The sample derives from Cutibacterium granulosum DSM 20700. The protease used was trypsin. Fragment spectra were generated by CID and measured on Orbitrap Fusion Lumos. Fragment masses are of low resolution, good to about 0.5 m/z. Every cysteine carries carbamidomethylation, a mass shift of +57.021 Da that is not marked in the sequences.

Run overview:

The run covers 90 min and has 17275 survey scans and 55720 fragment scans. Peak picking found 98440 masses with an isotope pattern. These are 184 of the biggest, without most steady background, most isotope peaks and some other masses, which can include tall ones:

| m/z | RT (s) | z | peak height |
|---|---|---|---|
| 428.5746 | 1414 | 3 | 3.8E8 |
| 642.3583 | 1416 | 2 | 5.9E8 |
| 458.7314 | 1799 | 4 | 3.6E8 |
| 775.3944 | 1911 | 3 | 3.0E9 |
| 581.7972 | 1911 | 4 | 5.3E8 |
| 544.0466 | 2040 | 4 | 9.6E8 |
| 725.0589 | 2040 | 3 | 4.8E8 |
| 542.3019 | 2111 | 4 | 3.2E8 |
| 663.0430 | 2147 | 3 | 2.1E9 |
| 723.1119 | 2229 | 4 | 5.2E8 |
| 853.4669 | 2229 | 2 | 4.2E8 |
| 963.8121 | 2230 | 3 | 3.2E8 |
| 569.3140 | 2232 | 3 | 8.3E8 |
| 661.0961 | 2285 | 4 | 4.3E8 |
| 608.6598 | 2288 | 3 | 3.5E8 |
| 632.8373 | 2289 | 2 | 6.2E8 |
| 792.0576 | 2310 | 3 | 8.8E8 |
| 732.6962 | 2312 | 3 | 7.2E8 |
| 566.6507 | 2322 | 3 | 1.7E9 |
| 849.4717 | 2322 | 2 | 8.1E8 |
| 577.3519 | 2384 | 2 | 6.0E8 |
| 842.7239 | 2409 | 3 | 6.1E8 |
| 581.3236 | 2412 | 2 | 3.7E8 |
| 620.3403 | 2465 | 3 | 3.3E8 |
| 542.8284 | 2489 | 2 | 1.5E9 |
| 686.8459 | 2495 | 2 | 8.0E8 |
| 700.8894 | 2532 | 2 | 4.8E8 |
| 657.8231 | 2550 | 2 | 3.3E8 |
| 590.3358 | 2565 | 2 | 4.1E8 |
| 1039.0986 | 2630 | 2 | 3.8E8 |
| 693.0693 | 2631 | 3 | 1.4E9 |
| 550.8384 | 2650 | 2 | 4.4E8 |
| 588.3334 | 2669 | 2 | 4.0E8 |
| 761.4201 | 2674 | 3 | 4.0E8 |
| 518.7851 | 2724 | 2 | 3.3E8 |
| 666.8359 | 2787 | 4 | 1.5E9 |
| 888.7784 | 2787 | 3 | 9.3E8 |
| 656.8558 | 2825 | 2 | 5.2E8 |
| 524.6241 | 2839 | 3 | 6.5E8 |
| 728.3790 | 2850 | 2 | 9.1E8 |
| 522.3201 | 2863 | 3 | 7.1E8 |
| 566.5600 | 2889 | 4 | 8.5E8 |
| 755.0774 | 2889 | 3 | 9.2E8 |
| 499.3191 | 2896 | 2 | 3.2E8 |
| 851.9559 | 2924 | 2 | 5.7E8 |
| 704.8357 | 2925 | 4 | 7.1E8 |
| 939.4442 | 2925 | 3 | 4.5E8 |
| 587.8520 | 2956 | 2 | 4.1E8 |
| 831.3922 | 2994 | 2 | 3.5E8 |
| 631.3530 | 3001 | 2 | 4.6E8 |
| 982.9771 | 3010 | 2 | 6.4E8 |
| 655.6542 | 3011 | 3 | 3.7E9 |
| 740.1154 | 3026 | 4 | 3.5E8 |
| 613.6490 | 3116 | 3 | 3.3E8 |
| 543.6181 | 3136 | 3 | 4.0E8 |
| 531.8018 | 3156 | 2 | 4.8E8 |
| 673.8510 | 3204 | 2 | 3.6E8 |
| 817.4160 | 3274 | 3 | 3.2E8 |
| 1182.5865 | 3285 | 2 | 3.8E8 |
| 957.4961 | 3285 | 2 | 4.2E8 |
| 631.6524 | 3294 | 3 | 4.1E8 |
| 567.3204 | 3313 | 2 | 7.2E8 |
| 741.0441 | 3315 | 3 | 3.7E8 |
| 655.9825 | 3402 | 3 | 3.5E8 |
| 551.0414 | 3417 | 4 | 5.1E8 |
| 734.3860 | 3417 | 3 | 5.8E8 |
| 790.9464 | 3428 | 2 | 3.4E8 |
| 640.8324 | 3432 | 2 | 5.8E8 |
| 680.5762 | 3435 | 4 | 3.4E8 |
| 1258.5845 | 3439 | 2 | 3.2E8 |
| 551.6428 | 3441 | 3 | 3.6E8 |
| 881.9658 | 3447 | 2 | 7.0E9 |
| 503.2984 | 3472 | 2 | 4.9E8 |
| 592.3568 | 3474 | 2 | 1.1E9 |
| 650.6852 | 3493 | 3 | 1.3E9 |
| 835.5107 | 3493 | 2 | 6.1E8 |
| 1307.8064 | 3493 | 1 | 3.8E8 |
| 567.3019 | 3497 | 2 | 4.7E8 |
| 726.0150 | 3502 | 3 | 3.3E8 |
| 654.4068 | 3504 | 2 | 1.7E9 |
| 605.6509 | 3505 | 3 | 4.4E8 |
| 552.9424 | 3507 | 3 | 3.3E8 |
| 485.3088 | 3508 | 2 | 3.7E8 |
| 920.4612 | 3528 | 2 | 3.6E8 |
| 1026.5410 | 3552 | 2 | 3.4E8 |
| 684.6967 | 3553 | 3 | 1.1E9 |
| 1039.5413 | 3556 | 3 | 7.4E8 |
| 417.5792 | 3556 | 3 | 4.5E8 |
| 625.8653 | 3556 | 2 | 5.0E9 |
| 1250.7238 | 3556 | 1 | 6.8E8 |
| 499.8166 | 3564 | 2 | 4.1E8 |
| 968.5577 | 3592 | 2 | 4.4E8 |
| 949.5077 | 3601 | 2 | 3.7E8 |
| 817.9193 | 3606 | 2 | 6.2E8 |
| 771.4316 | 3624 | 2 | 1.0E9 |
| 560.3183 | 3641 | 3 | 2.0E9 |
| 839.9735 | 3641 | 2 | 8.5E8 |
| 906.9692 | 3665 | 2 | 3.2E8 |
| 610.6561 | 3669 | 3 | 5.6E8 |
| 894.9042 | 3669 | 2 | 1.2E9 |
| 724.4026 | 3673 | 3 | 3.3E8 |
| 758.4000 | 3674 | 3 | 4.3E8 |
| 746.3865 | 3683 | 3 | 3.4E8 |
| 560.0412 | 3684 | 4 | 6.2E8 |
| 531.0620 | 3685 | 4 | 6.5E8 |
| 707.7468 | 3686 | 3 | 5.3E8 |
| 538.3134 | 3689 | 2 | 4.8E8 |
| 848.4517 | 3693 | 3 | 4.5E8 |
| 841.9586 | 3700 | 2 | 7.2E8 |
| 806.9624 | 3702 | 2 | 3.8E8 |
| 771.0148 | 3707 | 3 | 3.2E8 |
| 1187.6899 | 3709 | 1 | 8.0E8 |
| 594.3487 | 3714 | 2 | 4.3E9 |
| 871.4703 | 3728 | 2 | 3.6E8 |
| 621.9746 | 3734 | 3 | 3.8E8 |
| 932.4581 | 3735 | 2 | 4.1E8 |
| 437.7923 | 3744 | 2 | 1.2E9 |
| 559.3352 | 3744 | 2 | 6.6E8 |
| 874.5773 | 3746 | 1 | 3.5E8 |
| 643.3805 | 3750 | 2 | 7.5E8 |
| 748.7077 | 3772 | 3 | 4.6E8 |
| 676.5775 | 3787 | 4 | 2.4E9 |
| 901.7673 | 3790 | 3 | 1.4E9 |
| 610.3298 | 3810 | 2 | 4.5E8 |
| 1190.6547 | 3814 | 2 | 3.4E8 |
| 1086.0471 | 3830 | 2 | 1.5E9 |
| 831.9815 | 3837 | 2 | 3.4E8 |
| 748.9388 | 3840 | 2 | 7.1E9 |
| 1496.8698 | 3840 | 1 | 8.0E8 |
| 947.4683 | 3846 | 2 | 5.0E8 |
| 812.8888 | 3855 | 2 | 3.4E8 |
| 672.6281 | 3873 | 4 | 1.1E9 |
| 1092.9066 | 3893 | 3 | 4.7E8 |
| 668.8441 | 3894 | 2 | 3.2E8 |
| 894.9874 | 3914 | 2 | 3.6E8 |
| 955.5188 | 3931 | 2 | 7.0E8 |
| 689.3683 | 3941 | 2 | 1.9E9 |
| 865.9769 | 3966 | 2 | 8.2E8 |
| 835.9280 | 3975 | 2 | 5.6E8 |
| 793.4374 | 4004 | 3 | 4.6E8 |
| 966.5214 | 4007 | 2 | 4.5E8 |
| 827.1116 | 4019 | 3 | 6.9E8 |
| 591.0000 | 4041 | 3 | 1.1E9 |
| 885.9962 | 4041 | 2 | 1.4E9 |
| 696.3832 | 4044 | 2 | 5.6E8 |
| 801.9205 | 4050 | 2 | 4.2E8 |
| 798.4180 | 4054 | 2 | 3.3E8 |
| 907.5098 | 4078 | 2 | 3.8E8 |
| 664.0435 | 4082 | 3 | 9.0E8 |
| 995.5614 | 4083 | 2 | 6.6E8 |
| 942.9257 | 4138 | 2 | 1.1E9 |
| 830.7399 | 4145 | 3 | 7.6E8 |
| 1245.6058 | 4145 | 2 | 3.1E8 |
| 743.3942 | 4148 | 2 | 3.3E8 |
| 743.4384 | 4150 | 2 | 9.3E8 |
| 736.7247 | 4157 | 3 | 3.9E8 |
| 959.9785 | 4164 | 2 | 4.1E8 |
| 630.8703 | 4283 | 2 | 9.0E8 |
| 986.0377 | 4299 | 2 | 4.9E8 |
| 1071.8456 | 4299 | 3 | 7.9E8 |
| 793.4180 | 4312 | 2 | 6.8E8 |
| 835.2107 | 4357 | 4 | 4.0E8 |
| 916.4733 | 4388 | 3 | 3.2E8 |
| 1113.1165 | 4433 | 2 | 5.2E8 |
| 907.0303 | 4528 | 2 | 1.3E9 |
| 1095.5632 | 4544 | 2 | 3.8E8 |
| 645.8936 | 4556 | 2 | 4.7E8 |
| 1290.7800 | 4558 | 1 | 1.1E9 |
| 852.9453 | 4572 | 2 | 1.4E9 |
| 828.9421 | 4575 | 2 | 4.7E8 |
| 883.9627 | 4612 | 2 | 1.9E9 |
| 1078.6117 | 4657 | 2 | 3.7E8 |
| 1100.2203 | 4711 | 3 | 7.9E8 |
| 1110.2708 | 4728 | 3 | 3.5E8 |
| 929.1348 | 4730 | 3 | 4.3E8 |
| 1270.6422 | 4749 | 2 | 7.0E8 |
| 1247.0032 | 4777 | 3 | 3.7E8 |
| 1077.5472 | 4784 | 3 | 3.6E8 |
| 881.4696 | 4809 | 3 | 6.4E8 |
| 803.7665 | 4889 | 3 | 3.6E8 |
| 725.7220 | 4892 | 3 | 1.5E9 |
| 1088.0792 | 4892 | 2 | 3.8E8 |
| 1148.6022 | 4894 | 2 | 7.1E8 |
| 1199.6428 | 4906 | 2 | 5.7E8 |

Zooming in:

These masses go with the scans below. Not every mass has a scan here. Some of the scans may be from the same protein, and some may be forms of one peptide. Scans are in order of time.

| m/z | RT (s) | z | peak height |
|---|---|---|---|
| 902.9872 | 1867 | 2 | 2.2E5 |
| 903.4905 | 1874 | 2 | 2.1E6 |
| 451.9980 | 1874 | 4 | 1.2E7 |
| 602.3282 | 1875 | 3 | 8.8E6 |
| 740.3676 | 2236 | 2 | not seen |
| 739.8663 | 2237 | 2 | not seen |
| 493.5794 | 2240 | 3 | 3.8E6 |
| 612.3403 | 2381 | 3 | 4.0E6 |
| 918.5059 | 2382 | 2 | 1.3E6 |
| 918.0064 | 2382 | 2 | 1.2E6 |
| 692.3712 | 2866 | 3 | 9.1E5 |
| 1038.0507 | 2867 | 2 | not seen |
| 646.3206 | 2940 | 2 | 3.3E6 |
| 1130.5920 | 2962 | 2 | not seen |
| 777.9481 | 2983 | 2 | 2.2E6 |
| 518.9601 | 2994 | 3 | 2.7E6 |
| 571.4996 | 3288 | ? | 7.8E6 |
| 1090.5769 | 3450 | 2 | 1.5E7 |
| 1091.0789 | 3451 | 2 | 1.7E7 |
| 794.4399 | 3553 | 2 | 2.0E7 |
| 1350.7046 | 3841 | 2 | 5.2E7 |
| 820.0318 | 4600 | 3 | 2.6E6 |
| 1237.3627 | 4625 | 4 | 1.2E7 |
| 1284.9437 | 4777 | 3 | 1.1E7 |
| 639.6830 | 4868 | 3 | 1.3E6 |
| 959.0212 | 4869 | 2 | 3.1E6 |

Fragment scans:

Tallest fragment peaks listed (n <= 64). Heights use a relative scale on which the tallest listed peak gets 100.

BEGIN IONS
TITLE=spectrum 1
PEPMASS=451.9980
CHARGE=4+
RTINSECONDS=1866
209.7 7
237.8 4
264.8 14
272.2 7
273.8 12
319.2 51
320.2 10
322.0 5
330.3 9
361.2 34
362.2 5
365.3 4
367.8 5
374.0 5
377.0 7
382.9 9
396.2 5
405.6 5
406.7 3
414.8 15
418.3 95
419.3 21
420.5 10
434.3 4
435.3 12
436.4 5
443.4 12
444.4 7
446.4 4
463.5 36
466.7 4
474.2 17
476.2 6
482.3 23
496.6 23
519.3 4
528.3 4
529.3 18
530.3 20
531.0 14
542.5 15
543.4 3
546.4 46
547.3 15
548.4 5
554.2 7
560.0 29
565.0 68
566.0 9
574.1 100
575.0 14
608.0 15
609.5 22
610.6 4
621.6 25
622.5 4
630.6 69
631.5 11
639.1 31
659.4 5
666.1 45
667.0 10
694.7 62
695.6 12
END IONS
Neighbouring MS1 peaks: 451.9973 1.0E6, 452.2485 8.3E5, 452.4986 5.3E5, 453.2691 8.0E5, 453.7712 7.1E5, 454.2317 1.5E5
Fragment matches:
  319.2 y_3+
  418.3 y_4+
  546.4 y_5+
  659.4 y_6+
  330.3 y_6++
  560.0 y_16+++
  361.2 b_8++
  474.2 b_10++
  574.1 b_12++
  630.6 b_13++
  694.7 b_14++
  463.5 b_14+++
  529.3 y_5-NH3+
  565.0 b_12-H2O++
  621.6 y_11++ or b_13-H2O++
  419.3 y_4+ isotope
  547.3 y_5+ isotope
Possible identities: {"GAAHGLGRPELSLQVGDK": "99%"}

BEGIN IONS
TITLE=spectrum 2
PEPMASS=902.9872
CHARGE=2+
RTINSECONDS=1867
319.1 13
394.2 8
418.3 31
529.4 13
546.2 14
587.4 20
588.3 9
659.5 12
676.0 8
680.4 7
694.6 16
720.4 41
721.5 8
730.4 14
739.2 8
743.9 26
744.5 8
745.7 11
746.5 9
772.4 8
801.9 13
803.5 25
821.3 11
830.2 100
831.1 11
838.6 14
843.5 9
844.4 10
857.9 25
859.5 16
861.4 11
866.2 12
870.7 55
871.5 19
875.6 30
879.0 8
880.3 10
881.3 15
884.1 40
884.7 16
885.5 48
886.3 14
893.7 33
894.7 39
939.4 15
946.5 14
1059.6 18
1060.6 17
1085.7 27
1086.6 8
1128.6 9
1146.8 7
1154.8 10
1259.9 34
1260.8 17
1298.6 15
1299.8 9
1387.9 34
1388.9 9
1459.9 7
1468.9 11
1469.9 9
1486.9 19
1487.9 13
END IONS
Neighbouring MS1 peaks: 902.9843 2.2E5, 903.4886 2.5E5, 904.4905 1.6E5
The same neutral mass as scan 1, in a different charge state and at about the same time. Shared peaks include scan 1's b_14++, y_4+ and y_6+.
Fragment matches:
  418.3 y_4+
  659.5 y_6+
  859.5 y_8+
  1085.7 y_10+
  1298.6 y_12+
  1468.9 y_14+
  803.5 y_15++
  394.2 b_5+
  720.4 b_8+
  946.5 b_10+
  1059.6 b_11+
  1146.8 b_12+
  1259.9 b_13+
  1387.9 b_14+
  694.6 b_14++
  1486.9 b_15+
  529.4 y_5-NH3+
  1128.6 b_12-H2O+
  319.1 y_3+ or b_4-H2O+
  546.2 y_5+ or b_7-H2O+
  830.2 b_17++ or y_16-H2O++
  893.7 precursor-H2O++
  721.5 b_8+ isotope
  1086.6 y_10+ isotope
  1260.8 b_13+ isotope
  1299.8 y_12+ isotope
  1388.9 b_14+ isotope
  1469.9 y_14+ isotope
  1487.9 b_15+ isotope
Possible identities: {"GAAHGLGRPELSLQVGDK": "99%"}

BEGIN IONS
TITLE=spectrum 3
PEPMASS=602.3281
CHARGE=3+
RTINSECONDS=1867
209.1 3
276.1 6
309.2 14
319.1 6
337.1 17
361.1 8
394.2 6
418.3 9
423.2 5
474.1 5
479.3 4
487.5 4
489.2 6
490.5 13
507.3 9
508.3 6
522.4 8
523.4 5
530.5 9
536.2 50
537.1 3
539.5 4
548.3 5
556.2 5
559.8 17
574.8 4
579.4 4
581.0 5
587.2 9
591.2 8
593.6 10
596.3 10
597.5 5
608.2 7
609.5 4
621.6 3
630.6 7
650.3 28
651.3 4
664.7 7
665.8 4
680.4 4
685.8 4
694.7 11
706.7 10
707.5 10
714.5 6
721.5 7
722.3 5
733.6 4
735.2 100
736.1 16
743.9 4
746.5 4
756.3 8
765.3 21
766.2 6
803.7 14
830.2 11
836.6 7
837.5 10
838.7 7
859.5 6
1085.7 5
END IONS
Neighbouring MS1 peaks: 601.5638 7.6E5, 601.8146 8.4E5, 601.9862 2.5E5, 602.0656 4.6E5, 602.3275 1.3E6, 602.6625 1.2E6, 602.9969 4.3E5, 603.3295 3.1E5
Same neutral mass as scan 1, at another charge and at about the same time. Shared peaks include scan 1's b_8++, b_13++, b_14++, y_4+ and y_16+++.
Fragment matches:
  418.3 y_4+
  746.5 y_7+
  859.5 y_8+
  1085.7 y_10+
  650.3 y_12++
  706.7 y_13++
  735.2 y_14++
  803.7 y_15++
  536.2 y_15+++
  559.8 y_16+++
  337.1 b_4+
  394.2 b_5+
  507.3 b_6+
  361.1 b_8++
  530.5 b_11++
  630.6 b_13++
  694.7 b_14++
  743.9 b_15++
  489.2 b_6-H2O+
  309.2 a_4+
  490.5 y_14+++ or b_15-H2O+++
  830.2 b_17++ or y_16-H2O++
  596.3 precursor-H2O+++
Possible identities: {"GAAHGLGRPELSLQVGDK": "99%"}

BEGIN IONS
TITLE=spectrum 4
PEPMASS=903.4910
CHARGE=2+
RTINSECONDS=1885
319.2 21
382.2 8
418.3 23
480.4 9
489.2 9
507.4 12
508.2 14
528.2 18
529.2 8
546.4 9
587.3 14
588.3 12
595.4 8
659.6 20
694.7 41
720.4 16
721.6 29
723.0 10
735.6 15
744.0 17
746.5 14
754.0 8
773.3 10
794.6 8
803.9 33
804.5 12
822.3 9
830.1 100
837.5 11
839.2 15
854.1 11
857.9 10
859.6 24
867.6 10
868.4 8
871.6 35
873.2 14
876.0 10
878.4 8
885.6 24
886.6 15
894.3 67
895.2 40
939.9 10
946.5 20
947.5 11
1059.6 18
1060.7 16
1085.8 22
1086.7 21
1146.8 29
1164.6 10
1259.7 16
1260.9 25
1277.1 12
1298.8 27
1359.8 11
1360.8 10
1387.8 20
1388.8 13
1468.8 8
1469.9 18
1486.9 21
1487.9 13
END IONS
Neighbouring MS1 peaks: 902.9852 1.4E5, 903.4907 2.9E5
Fragment matches:
  418.3 y_4+
  746.5 y_7+
  859.6 y_8+
  1085.8 y_10+
  1298.8 y_12+
  803.9 y_15++
  839.2 y_16++
  507.4 b_6+
  720.4 b_8+
  946.5 b_10+
  1059.6 b_11+
  1146.8 b_12+
  1259.7 b_13+
  1387.8 b_14+
  694.7 b_14++
  1486.9 b_15+
  744.0 b_15++
  1469.9 b_15-NH3+
  1359.8 a_14+
  319.2 y_3+ or b_4-H2O+
  546.4 y_5+ or b_7-H2O+
  830.1 b_17++ or y_16-H2O++
  1468.8 y_14+ or b_15-H2O+
  894.3 precursor-H2O++
  947.5 b_10+ isotope
  1388.8 b_14+ isotope
  1487.9 b_15+ isotope
Possible identities: {"GAAHGLGRPELSLQVGDK isolated at M+1": "99%"}

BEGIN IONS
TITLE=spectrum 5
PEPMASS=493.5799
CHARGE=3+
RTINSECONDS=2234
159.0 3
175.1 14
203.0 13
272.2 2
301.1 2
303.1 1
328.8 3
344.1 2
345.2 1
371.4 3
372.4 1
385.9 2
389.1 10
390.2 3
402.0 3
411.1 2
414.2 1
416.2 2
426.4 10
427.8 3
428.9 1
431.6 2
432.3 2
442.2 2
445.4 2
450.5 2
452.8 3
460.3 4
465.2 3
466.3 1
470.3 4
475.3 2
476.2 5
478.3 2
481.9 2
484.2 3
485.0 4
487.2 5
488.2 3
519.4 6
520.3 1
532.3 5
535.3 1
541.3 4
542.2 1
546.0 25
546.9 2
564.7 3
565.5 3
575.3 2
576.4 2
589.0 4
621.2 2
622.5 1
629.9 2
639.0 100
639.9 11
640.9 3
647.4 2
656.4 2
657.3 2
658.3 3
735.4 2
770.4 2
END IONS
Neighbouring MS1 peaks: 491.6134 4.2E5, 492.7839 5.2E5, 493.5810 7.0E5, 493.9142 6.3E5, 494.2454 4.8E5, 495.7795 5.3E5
Fragment matches:
  175.1 y_1+
  432.3 y_4+
  656.4 y_6+
  328.8 y_6++
  452.8 y_8++
  546.0 y_10++
  639.0 y_11++
  426.4 y_11+++
  203.0 b_2+
  389.1 b_3+
  575.3 b_5+
  159.0 imm W
  390.2 b_3+ isotope
Possible identities: {"AMWVSTFHSSAVR": "99%"}

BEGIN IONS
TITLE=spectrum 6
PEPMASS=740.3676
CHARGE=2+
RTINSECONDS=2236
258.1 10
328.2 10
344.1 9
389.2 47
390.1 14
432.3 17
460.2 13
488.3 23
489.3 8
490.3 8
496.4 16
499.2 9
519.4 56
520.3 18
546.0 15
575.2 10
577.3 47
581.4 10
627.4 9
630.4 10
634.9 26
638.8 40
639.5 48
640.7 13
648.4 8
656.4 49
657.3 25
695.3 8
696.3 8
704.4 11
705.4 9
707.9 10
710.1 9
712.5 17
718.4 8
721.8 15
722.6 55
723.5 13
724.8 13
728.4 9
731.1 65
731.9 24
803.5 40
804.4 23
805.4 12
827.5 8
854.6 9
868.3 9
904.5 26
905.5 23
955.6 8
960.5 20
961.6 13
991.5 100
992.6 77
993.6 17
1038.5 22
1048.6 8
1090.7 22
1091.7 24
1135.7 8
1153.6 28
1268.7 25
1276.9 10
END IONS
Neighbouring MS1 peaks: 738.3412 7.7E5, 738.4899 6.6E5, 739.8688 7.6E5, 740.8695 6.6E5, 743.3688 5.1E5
Fragment matches:
  432.3 y_4+
  519.4 y_5+
  656.4 y_6+
  803.5 y_7+
  904.5 y_8+
  991.5 y_9+
  496.4 y_9++
  1090.7 y_10+
  546.0 y_10++
  638.8 y_11++
  704.4 y_12++
  389.2 b_3+
  488.3 b_4+
  575.2 b_5+
  960.5 b_8+
  328.2 y_3-NH3+
  460.2 a_4+
  648.4 a_6+
  731.1 precursor-H2O++
  390.1 b_3+ isotope
  489.3 b_4+ isotope
  520.3 y_5+ isotope
  657.3 y_6+ isotope
  804.4 y_7+ isotope
  961.6 b_8+ isotope
  992.6 y_9+ isotope
Possible identities: {"AMWVSTFHSSAVR isolated at M+1": "99%"}

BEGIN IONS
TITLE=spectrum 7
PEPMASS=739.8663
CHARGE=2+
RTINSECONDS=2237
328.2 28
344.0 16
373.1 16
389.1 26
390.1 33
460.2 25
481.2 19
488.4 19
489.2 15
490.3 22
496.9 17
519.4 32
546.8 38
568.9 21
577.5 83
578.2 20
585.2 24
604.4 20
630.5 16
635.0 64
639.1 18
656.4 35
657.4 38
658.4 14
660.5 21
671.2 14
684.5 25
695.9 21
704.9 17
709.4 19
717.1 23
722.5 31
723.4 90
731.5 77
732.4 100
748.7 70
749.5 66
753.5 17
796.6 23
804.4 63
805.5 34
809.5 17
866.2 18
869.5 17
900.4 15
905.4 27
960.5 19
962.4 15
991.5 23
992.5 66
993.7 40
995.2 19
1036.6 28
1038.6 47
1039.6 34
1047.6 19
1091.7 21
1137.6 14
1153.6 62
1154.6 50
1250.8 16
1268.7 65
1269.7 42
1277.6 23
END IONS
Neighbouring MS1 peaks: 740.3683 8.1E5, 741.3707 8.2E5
Same neutral mass as scan 5, in a different charge state and at about the same time. Recurring here: scan 5's b_3+, y_6+ and y_11++.
Fragment matches:
  519.4 y_5+
  656.4 y_6+
  991.5 y_9+
  639.1 y_11++
  389.1 b_3+
  488.4 b_4+
  960.5 b_8+
  1047.6 b_9+
  328.2 y_3-NH3+
  460.2 a_4+
Possible identities: {"AMWVSTFHSSAVR": "90%"}

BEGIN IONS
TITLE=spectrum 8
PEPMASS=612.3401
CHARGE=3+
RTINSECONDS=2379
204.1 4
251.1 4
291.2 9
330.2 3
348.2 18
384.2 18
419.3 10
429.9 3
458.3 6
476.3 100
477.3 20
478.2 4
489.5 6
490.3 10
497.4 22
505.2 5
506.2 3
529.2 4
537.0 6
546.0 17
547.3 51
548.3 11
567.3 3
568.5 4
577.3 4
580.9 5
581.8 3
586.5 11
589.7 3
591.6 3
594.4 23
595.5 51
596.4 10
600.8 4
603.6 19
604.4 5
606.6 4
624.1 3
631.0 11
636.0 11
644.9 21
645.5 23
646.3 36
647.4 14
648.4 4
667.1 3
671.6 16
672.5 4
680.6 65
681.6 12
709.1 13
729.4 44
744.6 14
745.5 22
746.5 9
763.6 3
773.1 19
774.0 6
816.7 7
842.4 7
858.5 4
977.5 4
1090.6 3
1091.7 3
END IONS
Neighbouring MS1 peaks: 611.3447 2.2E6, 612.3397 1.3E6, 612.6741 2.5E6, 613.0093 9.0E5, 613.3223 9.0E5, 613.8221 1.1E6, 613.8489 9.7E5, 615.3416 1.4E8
Fragment matches:
  204.1 y_2+
  291.2 y_3+
  348.2 y_4+
  419.3 y_5+
  476.3 y_6+
  547.3 y_7+
  646.3 y_8+
  745.5 y_9+
  858.5 y_10+
  429.9 y_10++
  977.5 b_10+
  489.5 b_10++
  1090.6 b_11+
  595.5 b_12++
  644.9 b_13++
  680.6 b_14++
  709.1 b_15++
  744.6 b_16++
  773.1 b_17++
  330.2 y_4-H2O+
  458.3 y_6-H2O+
  529.2 y_7-H2O+
  586.5 b_12-H2O++
  636.0 b_13-H2O++
  671.6 b_14-H2O++
  546.0 b_11++ or y_18+++
  477.3 y_6+ isotope
  548.3 y_7+ isotope
  647.4 y_8+ isotope
  746.5 y_9+ isotope
Possible identities: {"EAVLHSGSPVLVVAGAGSGK": "90%"}

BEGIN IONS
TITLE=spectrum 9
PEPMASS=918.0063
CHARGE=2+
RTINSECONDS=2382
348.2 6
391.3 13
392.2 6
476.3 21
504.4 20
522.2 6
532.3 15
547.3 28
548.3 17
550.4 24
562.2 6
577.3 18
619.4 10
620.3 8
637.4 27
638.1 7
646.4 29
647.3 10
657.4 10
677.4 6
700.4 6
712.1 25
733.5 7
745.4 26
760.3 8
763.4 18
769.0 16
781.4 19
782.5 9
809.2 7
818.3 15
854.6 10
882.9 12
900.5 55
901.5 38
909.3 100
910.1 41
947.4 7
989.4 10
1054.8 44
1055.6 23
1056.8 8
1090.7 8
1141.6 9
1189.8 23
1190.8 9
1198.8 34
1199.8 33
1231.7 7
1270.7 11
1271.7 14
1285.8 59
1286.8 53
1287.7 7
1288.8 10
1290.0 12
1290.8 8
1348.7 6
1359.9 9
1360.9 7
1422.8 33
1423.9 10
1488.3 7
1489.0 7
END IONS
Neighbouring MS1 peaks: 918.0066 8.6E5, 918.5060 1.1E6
The same neutral mass as scan 8, in a different charge state and at about the same time. The peaks in common include scan 8's b_11+, y_4+, y_6+, y_7+, y_8+ and y_9+.
Fragment matches:
  348.2 y_4+
  476.3 y_6+
  547.3 y_7+
  646.4 y_8+
  745.4 y_9+
  1054.8 y_12+
  1141.6 y_13+
  1198.8 y_14+
  1285.8 y_15+
  1422.8 y_16+
  712.1 y_16++
  818.3 y_18++
  550.4 b_5+
  637.4 b_6+
  781.4 b_8+
  1090.7 b_11+
  1189.8 b_12+
  1288.8 b_13+
  1359.9 b_14+
  809.2 y_18-H2O++
  532.3 b_5-H2O+
  619.4 b_6-H2O+
  677.4 b_7-NH3+
  763.4 b_8-H2O+
  1270.7 b_13-H2O+
  522.2 a_5+
  909.3 precursor-H2O++
  647.3 y_8+ isotope
  782.5 b_8+ isotope
  1055.6 y_12+ isotope
  1190.8 b_12+ isotope
  1286.8 y_15+ isotope
  1360.9 b_14+ isotope
  1423.9 y_16+ isotope
Possible identities: {"EAVLHSGSPVLVVAGAGSGK": "99%"}

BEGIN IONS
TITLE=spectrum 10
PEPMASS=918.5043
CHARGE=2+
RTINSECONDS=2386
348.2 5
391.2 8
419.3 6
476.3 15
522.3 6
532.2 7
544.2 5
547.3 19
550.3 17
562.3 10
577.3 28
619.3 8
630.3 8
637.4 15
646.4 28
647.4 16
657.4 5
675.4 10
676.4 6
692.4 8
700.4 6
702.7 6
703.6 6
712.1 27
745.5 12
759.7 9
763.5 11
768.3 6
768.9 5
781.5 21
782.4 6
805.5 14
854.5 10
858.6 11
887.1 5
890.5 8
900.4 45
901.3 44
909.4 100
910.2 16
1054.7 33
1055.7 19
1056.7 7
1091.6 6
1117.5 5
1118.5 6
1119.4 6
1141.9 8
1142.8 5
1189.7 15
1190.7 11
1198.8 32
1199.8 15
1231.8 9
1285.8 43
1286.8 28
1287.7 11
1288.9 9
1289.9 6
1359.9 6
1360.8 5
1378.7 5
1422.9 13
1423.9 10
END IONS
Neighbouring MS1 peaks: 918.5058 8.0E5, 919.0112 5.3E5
Fragment matches:
  348.2 y_4+
  419.3 y_5+
  476.3 y_6+
  547.3 y_7+
  646.4 y_8+
  745.5 y_9+
  858.6 y_10+
  1054.7 y_12+
  1198.8 y_14+
  1285.8 y_15+
  1422.9 y_16+
  712.1 y_16++
  550.3 b_5+
  637.4 b_6+
  781.5 b_8+
  1189.7 b_12+
  1359.9 b_14+
  759.7 y_17-H2O++
  532.2 b_5-H2O+
  619.3 b_6-H2O+
  763.5 b_8-H2O+
  522.3 a_5+
  909.4 precursor-H2O++
  647.4 y_8+ isotope
  782.4 b_8+ isotope
  1055.7 y_12+ isotope
  1190.7 b_12+ isotope
  1199.8 y_14+ isotope
  1286.8 y_15+ isotope
  1360.8 b_14+ isotope
  1423.9 y_16+ isotope
Possible identities: {"EAVLHSGSPVLVVAGAGSGK isolated at M+1": "99%"}

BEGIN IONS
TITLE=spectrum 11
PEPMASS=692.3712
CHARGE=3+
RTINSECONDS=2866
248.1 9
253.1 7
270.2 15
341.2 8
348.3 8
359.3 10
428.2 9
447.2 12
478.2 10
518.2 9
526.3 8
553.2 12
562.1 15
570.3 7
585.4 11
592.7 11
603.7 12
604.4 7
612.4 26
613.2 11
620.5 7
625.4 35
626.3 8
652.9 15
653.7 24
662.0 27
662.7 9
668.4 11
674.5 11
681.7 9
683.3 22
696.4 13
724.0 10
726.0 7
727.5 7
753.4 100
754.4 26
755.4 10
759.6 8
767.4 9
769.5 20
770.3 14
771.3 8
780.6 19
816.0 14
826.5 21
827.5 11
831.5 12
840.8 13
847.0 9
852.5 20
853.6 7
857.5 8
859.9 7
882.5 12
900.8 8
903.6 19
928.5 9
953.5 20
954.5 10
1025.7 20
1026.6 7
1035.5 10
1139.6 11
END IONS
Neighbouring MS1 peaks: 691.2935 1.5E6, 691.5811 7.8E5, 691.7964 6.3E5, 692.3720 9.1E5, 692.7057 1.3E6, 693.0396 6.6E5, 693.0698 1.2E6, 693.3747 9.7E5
Fragment matches:
  248.1 y_2+
  478.2 y_4+
  696.4 y_6+
  753.4 y_7+
  852.5 y_8+
  953.5 y_9+
  903.6 y_18++
  270.2 b_2+
  769.5 b_7+
  526.3 b_10++
  562.1 b_11++
  612.4 b_12++
  662.0 b_13++
  726.0 b_15++
  253.1 b_2-NH3+
  652.9 b_13-H2O++
  625.4 y_5+ or y_12++
  826.5 b_8+ or y_16++
  754.4 y_7+ isotope
  853.6 y_8+ isotope
  954.5 y_9+ isotope
Possible identities: {"LRPGTMLGPQATVGAFTETK": "99%"}

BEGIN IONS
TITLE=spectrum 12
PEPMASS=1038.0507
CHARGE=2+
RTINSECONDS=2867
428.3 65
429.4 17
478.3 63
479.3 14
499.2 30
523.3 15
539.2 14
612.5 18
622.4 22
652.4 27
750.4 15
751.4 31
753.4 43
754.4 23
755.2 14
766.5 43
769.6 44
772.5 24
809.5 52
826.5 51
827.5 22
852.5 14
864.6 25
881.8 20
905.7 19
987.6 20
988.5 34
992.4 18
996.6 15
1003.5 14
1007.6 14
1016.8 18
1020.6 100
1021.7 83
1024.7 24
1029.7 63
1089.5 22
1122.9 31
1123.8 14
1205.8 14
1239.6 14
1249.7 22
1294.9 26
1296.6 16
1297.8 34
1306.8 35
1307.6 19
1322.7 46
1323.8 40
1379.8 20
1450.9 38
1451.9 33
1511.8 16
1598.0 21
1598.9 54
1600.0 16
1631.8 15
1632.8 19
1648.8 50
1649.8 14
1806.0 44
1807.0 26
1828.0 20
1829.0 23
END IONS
Same neutral mass as scan 11, in a different charge state and at about the same time. The peaks in common include that scan's b_7+, b_12++, y_4+, y_7+ and y_8+.
Fragment matches:
  478.3 y_4+
  753.4 y_7+
  852.5 y_8+
  1024.7 y_10+
  1249.7 y_12+
  1306.8 y_13+
  1806.0 y_18+
  769.6 b_7+
  826.5 b_8+
  1122.9 b_11+
  612.5 b_12++
  1322.7 b_13+
  1379.8 b_14+
  1450.9 b_15+
  1598.0 b_16+
  1828.0 b_18+
  1007.6 y_10-NH3+
  751.4 b_7-H2O+
  809.5 b_8-NH3+
  1205.8 b_12-H2O+
  905.7 b_9-H2O+ or b_18-H2O++
  479.3 y_4+ isotope
  754.4 y_7+ isotope
  827.5 b_8+ isotope
  1123.8 b_11+ isotope
  1323.8 b_13+ isotope
  1451.9 b_15+ isotope
  1807.0 y_18+ isotope
  1829.0 b_18+ isotope
Possible identities: {"LRPGTMLGPQATVGAFTETK": "99%"}

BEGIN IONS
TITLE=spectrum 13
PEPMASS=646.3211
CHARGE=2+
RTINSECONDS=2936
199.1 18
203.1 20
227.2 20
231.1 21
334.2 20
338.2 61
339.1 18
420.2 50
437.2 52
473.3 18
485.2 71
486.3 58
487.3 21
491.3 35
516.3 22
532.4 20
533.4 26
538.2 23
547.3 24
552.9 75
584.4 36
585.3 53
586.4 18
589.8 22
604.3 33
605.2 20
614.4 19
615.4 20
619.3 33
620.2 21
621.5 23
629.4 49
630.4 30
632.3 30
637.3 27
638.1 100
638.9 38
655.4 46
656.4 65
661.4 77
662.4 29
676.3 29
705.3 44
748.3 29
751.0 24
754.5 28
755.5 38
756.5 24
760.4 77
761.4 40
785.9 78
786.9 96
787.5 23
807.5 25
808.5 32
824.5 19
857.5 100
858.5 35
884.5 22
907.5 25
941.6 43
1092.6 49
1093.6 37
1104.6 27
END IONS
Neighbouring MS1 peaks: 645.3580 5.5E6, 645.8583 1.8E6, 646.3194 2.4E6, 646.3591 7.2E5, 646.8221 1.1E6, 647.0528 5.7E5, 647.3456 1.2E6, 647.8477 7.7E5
Fragment matches:
  338.2 y_2+
  485.2 y_3+
  584.4 y_4+
  655.4 y_5+
  754.5 y_6+
  538.2 b_5+
  807.5 b_8+
  334.2 b_3-H2O+
Possible identities: {"TSYGEVAVFYR": "85%", "something unlisted": "15%"}

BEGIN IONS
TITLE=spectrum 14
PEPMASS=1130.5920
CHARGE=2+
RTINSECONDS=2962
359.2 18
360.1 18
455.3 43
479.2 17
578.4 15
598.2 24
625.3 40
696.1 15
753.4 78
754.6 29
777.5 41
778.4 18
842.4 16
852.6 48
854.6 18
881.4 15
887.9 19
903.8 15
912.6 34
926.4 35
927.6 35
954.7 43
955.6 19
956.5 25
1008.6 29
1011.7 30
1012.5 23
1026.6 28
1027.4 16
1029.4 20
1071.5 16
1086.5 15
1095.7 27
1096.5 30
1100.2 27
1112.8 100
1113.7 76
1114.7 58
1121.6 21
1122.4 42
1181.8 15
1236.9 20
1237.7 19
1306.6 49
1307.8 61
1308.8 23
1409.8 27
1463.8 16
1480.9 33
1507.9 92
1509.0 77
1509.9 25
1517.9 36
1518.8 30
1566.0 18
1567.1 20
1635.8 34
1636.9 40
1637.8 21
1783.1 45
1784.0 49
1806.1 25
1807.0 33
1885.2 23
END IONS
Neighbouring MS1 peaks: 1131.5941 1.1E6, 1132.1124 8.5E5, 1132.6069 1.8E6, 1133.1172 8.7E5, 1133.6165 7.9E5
Compared with scan 11, the neutral mass is about 185.08 Da heavier. Shared peaks include scan 11's y_7+, y_8+ and y_18++. Shifted by that mass: that scan's b_2+ to 455.3 (b_4+ here), b_7+ to 954.7 (b_9+ here).
Fragment matches:
  625.3 y_5+
  753.4 y_7+
  852.6 y_8+
  1306.6 y_13+
  1806.1 y_18+
  903.8 y_18++
  455.3 b_4+
  954.7 b_9+
  1011.7 b_10+
  1236.9 b_12+
  1307.8 b_13+
  1507.9 b_15+
  1635.8 b_17+
  1783.1 b_18+
  359.2 y_3-H2O+
  1121.6 precursor-H2O++
  754.6 y_7+ isotope
  955.6 b_9+ isotope
  1012.5 b_10+ isotope
  1237.7 b_12+ isotope
  1308.8 b_13+ isotope
  1509.0 b_15+ isotope
  1636.9 b_17+ isotope
  1784.0 b_18+ isotope
  1807.0 y_18+ isotope
Possible identities: {"ANLRPGTMLGPQATVGAFTETK": "99%"}

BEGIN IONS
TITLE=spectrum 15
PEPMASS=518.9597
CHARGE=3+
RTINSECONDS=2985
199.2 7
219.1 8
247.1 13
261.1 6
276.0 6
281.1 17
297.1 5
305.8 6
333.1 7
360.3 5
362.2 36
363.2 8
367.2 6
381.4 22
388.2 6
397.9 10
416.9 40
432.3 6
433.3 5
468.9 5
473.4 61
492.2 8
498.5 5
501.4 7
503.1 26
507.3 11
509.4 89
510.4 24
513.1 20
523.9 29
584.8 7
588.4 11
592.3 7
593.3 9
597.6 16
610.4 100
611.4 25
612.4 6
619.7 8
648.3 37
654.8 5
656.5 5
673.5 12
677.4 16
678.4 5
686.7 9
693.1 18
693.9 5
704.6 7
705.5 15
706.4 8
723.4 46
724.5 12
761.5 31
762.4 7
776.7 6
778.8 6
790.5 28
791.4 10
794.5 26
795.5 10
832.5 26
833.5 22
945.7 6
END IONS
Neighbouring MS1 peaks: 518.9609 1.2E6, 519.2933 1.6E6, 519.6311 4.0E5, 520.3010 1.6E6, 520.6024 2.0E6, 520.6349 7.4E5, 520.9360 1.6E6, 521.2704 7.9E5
Fragment matches:
  261.1 y_2+
  362.2 y_3+
  509.4 y_4+
  610.4 y_5+
  305.8 y_5++
  723.4 y_6+
  794.5 y_7+
  397.9 y_7++
  761.5 b_8+
  381.4 b_8++
  832.5 b_9+
  416.9 b_9++
  945.7 b_10+
  473.4 b_10++
  523.9 b_11++
  597.6 b_12++
  492.2 y_4-NH3+
  592.3 y_5-H2O+
  588.4 b_12-H2O++
  507.3 a_6+
  648.3 b_7+ or b_13++
  513.1 precursor-H2O+++
  510.4 y_4+ isotope
  611.4 y_5+ isotope
  724.5 y_6+ isotope
  762.4 b_8+ isotope
  795.5 y_7+ isotope
Possible identities: {"GVHPGSILAITFTNK": "99%"}

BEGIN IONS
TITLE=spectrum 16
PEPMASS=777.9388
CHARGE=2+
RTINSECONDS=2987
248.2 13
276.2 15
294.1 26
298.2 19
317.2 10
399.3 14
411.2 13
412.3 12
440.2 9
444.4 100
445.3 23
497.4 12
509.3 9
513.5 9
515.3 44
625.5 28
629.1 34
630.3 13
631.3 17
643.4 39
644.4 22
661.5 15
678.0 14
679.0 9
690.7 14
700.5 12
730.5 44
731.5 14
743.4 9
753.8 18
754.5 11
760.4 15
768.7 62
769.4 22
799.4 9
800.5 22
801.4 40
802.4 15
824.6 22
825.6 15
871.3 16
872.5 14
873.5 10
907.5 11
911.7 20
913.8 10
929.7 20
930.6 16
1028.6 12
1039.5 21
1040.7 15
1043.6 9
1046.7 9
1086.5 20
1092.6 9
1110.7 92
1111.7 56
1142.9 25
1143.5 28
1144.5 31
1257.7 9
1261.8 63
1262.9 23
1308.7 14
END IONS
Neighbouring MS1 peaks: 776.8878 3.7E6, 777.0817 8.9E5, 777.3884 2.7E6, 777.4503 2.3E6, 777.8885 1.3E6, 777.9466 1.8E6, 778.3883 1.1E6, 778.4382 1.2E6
Fragment matches:
  509.3 y_4+
  907.5 y_8+
  1261.8 y_12+
  294.1 b_3+
  1046.7 b_11+
  276.2 b_3-H2O+
  743.4 b_8-H2O+
  1028.6 b_11-H2O+
  768.7 precursor-H2O++
  1262.9 y_12+ isotope
Possible identities: {"GVHPGSILAITFTNK": "60%", "something unlisted": "40%"}

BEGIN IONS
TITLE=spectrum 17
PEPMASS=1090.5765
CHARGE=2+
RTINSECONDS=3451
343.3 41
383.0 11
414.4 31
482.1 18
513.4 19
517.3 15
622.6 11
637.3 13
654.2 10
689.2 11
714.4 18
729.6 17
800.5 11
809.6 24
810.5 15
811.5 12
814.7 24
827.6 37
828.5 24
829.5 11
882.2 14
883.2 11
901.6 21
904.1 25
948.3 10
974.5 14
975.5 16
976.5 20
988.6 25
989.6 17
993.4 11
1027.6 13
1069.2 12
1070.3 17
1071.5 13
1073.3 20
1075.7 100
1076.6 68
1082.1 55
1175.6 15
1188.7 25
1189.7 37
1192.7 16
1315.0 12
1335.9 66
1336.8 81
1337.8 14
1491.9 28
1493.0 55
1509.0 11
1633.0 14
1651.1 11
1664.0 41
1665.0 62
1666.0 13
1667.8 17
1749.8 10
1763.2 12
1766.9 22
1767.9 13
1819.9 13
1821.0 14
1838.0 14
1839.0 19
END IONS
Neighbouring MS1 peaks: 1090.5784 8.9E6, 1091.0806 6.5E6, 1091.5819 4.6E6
Fragment matches:
  343.3 y_3+
  414.4 y_4+
  513.4 y_5+
  814.7 y_8+
  901.6 y_9+
  988.6 y_10+
  1075.7 y_11+
  1188.7 y_12+
  1335.9 y_13+
  1491.9 y_15+
  1664.0 y_17+
  882.2 y_18++
  517.3 b_5+
  1192.7 b_12+
  1667.8 b_17+
  1766.9 b_18+
  1838.0 b_19+
  827.6 b_9-H2O+
  974.5 b_10-H2O+
  975.5 b_10-NH3+
  1175.6 b_12-NH3+
  1819.9 b_19-H2O+
  989.6 y_10+ isotope
  1076.6 y_11+ isotope
  1767.9 b_18+ isotope
  1821.0 b_19-H2O+ isotope
  1839.0 b_19+ isotope
Possible identities: {"QTSTVGDGVFLSSSTTVVAPVK": "99%"}

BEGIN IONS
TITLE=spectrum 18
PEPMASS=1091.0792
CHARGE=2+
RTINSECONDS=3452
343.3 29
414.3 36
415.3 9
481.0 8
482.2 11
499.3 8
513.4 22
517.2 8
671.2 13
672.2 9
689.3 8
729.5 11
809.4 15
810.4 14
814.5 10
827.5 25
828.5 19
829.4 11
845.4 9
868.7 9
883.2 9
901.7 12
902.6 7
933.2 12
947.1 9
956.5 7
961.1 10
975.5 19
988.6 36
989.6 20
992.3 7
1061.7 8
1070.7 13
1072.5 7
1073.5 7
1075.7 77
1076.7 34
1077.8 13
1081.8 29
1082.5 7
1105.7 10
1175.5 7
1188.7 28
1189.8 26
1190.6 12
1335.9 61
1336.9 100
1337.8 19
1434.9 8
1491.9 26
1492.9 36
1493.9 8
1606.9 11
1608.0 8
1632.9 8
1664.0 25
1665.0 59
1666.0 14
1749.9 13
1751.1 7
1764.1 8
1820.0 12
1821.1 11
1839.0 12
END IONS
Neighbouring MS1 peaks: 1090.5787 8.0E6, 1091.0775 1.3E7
Fragment matches:
  343.3 y_3+
  414.3 y_4+
  513.4 y_5+
  814.5 y_8+
  901.7 y_9+
  988.6 y_10+
  1075.7 y_11+
  1188.7 y_12+
  1335.9 y_13+
  1434.9 y_14+
  1491.9 y_15+
  1606.9 y_16+
  1664.0 y_17+
  517.2 b_5+
  689.3 b_7+
  845.4 b_9+
  1105.7 b_11+
  499.3 b_5-H2O+
  827.5 b_9-H2O+
  975.5 b_10-NH3+
  1175.5 b_12-NH3+
  1749.9 b_18-NH3+
  1820.0 b_19-H2O+
  1081.8 precursor-H2O++
  415.3 y_4+ isotope
  902.6 y_9+ isotope
  989.6 y_10+ isotope
  1076.7 y_11+ isotope
  1189.8 y_12+ isotope
  1608.0 y_16+ isotope
  1821.1 b_19-H2O+ isotope
Possible identities: {"QTSTVGDGVFLSSSTTVVAPVK isolated at M+1": "99%"}

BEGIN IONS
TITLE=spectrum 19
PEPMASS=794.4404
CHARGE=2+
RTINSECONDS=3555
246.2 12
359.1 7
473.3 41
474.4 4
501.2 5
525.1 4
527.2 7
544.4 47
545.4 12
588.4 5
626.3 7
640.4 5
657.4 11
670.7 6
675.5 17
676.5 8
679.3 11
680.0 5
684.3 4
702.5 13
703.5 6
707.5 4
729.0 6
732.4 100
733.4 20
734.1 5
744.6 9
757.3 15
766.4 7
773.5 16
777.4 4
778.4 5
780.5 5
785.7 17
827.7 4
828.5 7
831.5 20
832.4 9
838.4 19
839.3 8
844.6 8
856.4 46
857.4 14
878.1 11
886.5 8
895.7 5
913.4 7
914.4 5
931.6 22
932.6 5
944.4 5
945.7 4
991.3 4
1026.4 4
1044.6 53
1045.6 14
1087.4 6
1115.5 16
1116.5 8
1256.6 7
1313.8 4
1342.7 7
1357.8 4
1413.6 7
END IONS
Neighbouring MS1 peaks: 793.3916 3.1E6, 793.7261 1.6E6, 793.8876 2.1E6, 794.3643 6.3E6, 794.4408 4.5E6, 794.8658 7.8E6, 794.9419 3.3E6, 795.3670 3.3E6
Fragment matches:
  588.4 y_5+
  702.5 y_6+
  773.5 y_7+
  844.6 y_8+
  931.6 y_9+
  1044.6 y_10+
  544.4 b_5+
  657.4 b_6+
  744.6 b_7+
  886.5 b_9+
  1313.8 b_13+
  527.2 b_5-NH3+
  640.4 b_6-NH3+
  785.7 precursor-H2O++
  545.4 b_5+ isotope
  703.5 y_6+ isotope
  932.6 y_9+ isotope
  1045.6 y_10+ isotope
Possible identities: {"STQNILSAANSLIQK": "99%"}

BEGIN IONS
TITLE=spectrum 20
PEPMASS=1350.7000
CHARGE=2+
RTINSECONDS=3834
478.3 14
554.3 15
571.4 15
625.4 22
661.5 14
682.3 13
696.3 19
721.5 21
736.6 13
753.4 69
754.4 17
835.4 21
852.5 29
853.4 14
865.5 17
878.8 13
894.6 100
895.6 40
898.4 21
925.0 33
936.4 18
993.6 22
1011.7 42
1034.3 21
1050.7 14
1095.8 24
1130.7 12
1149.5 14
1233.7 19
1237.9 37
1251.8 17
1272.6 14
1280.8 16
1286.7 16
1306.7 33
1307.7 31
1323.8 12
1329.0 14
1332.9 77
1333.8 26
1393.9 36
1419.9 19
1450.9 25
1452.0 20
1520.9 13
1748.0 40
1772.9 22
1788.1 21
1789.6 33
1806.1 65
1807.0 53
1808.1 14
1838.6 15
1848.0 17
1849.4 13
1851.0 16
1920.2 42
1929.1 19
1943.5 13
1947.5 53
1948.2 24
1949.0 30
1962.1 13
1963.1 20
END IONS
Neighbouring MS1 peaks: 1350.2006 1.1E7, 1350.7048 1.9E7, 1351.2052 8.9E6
Compared with scan 14, the neutral mass is about 440.22 Da heavier. Recurring here: that scan's y_7+ and y_8+. Moved by the same mass: that scan's b_13+ to 1748.0 (b_17+ here).
Fragment matches:
  478.3 y_4+
  696.3 y_6+
  753.4 y_7+
  852.5 y_8+
  1307.7 y_13+
  1807.0 y_18+
  1963.1 y_19+
  1095.8 y_21++
  894.6 b_8+
  1280.8 b_12+
  1393.9 b_13+
  1450.9 b_14+
  1748.0 b_17+
  925.0 b_18++
  835.4 y_8-NH3+
  936.4 y_9-NH3+
  1233.7 y_12-NH3+
  721.5 b_7-NH3+
  625.4 y_5+ or b_6+
  754.4 y_7+ isotope
  853.4 y_8+ isotope
  895.6 b_8+ isotope
  1452.0 b_14+ isotope
  1808.1 y_18+ isotope
Possible identities: {"VGPWANLRPGTMLGPQ[+0.9840]ATVGAFTETK": "60%", "VGPWANLRPGTMLGPQATVGAFTETK isolated at M+1": "30%"}
The extra dalton could be deamidation or an isotope peak.

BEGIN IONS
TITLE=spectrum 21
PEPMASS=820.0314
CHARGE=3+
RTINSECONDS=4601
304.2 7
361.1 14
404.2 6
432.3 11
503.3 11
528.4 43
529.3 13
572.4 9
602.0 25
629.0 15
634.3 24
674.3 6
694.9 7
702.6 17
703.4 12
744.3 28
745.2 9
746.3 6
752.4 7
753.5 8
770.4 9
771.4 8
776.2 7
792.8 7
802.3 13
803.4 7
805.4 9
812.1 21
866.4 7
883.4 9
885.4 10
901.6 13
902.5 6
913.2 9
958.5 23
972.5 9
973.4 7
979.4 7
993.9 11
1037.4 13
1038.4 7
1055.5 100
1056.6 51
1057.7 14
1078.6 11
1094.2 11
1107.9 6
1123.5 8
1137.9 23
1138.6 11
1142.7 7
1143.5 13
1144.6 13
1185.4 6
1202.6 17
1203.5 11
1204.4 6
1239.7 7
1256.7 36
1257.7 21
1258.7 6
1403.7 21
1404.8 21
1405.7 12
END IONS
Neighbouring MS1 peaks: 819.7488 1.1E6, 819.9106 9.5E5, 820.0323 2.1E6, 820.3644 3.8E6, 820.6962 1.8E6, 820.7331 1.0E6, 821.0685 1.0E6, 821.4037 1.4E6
Fragment matches: none made
Possible identities: no confident match

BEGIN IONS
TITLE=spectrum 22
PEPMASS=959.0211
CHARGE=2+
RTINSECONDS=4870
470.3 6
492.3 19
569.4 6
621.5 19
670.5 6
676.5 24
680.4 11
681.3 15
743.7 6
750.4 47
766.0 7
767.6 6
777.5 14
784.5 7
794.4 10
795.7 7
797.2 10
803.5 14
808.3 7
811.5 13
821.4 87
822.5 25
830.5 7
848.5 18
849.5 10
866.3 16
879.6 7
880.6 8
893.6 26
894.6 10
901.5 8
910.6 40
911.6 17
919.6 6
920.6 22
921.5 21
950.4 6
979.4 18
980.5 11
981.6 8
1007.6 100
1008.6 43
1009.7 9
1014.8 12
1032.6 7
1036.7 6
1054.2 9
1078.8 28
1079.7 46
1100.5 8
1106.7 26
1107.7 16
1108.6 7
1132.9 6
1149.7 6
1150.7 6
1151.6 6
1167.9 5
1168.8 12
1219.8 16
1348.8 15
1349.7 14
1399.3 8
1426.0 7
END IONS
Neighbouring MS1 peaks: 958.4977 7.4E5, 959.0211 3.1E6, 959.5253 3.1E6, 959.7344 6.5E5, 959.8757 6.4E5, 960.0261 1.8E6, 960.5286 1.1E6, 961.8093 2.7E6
Fragment matches:
  492.3 y_4+
  621.5 y_5+
  750.4 y_6+
  821.4 y_7+
  920.6 y_8+
  1007.6 y_9+
  1106.7 y_10+
  1219.8 y_11+
  1348.8 y_12+
  470.3 b_4+
  569.4 b_5+
  811.5 b_7+
  910.6 b_8+
  1167.9 b_11+
  803.5 y_7-H2O+
  680.4 b_6-H2O+
  681.3 b_6-NH3+
  794.4 b_7-NH3+
  893.6 b_8-NH3+
  1078.8 b_10-H2O+
  1079.7 b_10-NH3+
  1149.7 b_11-H2O+
  1150.7 b_11-NH3+
  670.5 a_6+
  822.5 y_7+ isotope
  894.6 b_8-NH3+ isotope
  911.6 b_8+ isotope
  1008.6 y_9+ isotope
  1107.7 y_10+ isotope
  1151.6 b_11-NH3+ isotope
  1349.7 y_12+ isotope
Possible identities: {"LENLVELVSVAEEFVAR": "99%"}

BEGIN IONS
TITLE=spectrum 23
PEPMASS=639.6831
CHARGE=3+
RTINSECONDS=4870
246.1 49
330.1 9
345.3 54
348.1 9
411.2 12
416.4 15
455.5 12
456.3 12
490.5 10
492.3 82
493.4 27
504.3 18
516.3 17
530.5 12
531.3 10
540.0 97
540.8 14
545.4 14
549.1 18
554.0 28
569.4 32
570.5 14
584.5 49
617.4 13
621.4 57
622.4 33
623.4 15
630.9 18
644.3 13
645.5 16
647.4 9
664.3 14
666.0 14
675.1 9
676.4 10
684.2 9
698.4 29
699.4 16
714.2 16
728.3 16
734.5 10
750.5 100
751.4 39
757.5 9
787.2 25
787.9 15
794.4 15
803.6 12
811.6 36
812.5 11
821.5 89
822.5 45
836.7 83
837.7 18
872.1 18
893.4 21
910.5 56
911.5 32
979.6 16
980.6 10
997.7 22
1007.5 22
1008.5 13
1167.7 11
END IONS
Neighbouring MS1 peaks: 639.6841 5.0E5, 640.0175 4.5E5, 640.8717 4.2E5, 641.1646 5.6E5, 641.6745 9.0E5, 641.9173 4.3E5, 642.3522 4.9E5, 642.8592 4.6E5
Same neutral mass as scan 22, in a different charge state and at about the same time. Recurring here: that scan's b_7+, b_8+, b_11+, y_4+, y_5+, y_6+, y_7+ and y_9+.
Fragment matches:
  246.1 y_2+
  345.3 y_3+
  492.3 y_4+
  621.4 y_5+
  750.5 y_6+
  821.5 y_7+
  1007.5 y_9+
  504.3 y_9++
  554.0 y_10++
  675.1 y_12++
  569.4 b_5+
  698.4 b_6+
  811.6 b_7+
  910.5 b_8+
  997.7 b_9+
  549.1 b_10++
  1167.7 b_11+
  584.5 b_11++
  787.2 b_14++
  836.7 b_15++
  872.1 b_16++
  979.6 b_9-H2O+
  490.5 b_9-H2O++
  540.0 b_10-H2O++
  493.4 y_4+ isotope
  570.5 b_5+ isotope
  699.4 b_6+ isotope
  751.4 y_6+ isotope
  812.5 b_7+ isotope
  822.5 y_7+ isotope
  911.5 b_8+ isotope
  980.6 b_9-H2O+ isotope
  1008.5 y_9+ isotope
Possible identities: {"LENLVELVSVAEEFVAR": "99%"}

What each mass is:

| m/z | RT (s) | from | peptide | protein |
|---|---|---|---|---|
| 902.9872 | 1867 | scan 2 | GAAHGLGRPELSLQVGDK | ATP-dependent DNA helicase (A0A9X5LUV9) |
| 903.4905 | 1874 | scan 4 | GAAHGLGRPELSLQVGDK isolated at M+1 | ATP-dependent DNA helicase (A0A9X5LUV9) |
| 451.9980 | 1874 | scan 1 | GAAHGLGRPELSLQVGDK | ATP-dependent DNA helicase (A0A9X5LUV9) |
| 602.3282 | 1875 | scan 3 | GAAHGLGRPELSLQVGDK | ATP-dependent DNA helicase (A0A9X5LUV9) |
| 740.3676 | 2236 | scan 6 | AMWVSTFHSSAVR isolated at M+1 | ATP-dependent DNA helicase (A0A9X5LUV9) |
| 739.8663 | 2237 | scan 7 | AMWVSTFHSSAVR | ATP-dependent DNA helicase (A0A9X5LUV9) |
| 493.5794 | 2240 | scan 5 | AMWVSTFHSSAVR | ATP-dependent DNA helicase (A0A9X5LUV9) |
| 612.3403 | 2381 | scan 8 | EAVLHSGSPVLVVAGAGSGK | ATP-dependent DNA helicase (A0A9X5LUV9) |
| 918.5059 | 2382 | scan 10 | EAVLHSGSPVLVVAGAGSGK isolated at M+1 | ATP-dependent DNA helicase (A0A9X5LUV9) |
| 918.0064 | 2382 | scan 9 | EAVLHSGSPVLVVAGAGSGK | ATP-dependent DNA helicase (A0A9X5LUV9) |
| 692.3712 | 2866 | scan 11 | LRPGTMLGPQATVGAFTETK | glmU |
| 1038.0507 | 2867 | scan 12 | LRPGTMLGPQATVGAFTETK | glmU |
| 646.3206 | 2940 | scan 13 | TSYGEVAVFYR | ATP-dependent DNA helicase (A0A9X5LUV9) |
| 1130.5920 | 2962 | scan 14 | ANLRPGTMLGPQATVGAFTETK | glmU |
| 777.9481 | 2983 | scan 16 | GVHPGSILAITFTNK (uncertain) | ATP-dependent DNA helicase (A0A9X5LUV9), if the peptide is right |
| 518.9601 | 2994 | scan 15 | GVHPGSILAITFTNK | ATP-dependent DNA helicase (A0A9X5LUV9) |
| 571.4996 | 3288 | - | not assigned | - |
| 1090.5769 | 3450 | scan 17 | QTSTVGDGVFLSSSTTVVAPVK | glmU |
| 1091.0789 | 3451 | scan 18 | QTSTVGDGVFLSSSTTVVAPVK isolated at M+1 | glmU |
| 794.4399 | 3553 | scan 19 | STQNILSAANSLIQK | ATP-dependent DNA helicase (A0A9X5LUV9) |
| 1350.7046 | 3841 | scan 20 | VGPWANLRPGTMLGPQ[+0.9840]ATVGAFTETK (uncertain) | glmU |
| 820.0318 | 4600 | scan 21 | not assigned | - |
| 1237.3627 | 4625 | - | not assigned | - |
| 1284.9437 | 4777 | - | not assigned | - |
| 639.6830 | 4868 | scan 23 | LENLVELVSVAEEFVAR | ATP-dependent DNA helicase (A0A9X5LUV9) |
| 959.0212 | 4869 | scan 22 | LENLVELVSVAEEFVAR | ATP-dependent DNA helicase (A0A9X5LUV9) |

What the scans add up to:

- Scans 1, 2, 3, 4, 5, 6, 7, 8, 9, 10, 13, 15, 19, 22 and 23: 7 peptides of ATP-dependent DNA helicase (L860_01695, A0A9X5LUV9). These scans cover residues 86-105, 121-135, 154-166, 373-387, 434-444, 596-612 and 807-824 of its 869 residues. Scan 16 may belong here too.
- Scans 11, 12, 14, 17, 18 and 20: 4 peptides of Bifunctional protein GlmU (glmU, A0A9X5LSL4). These scans cover residues 342-367 and 409-430 of its 470 residues.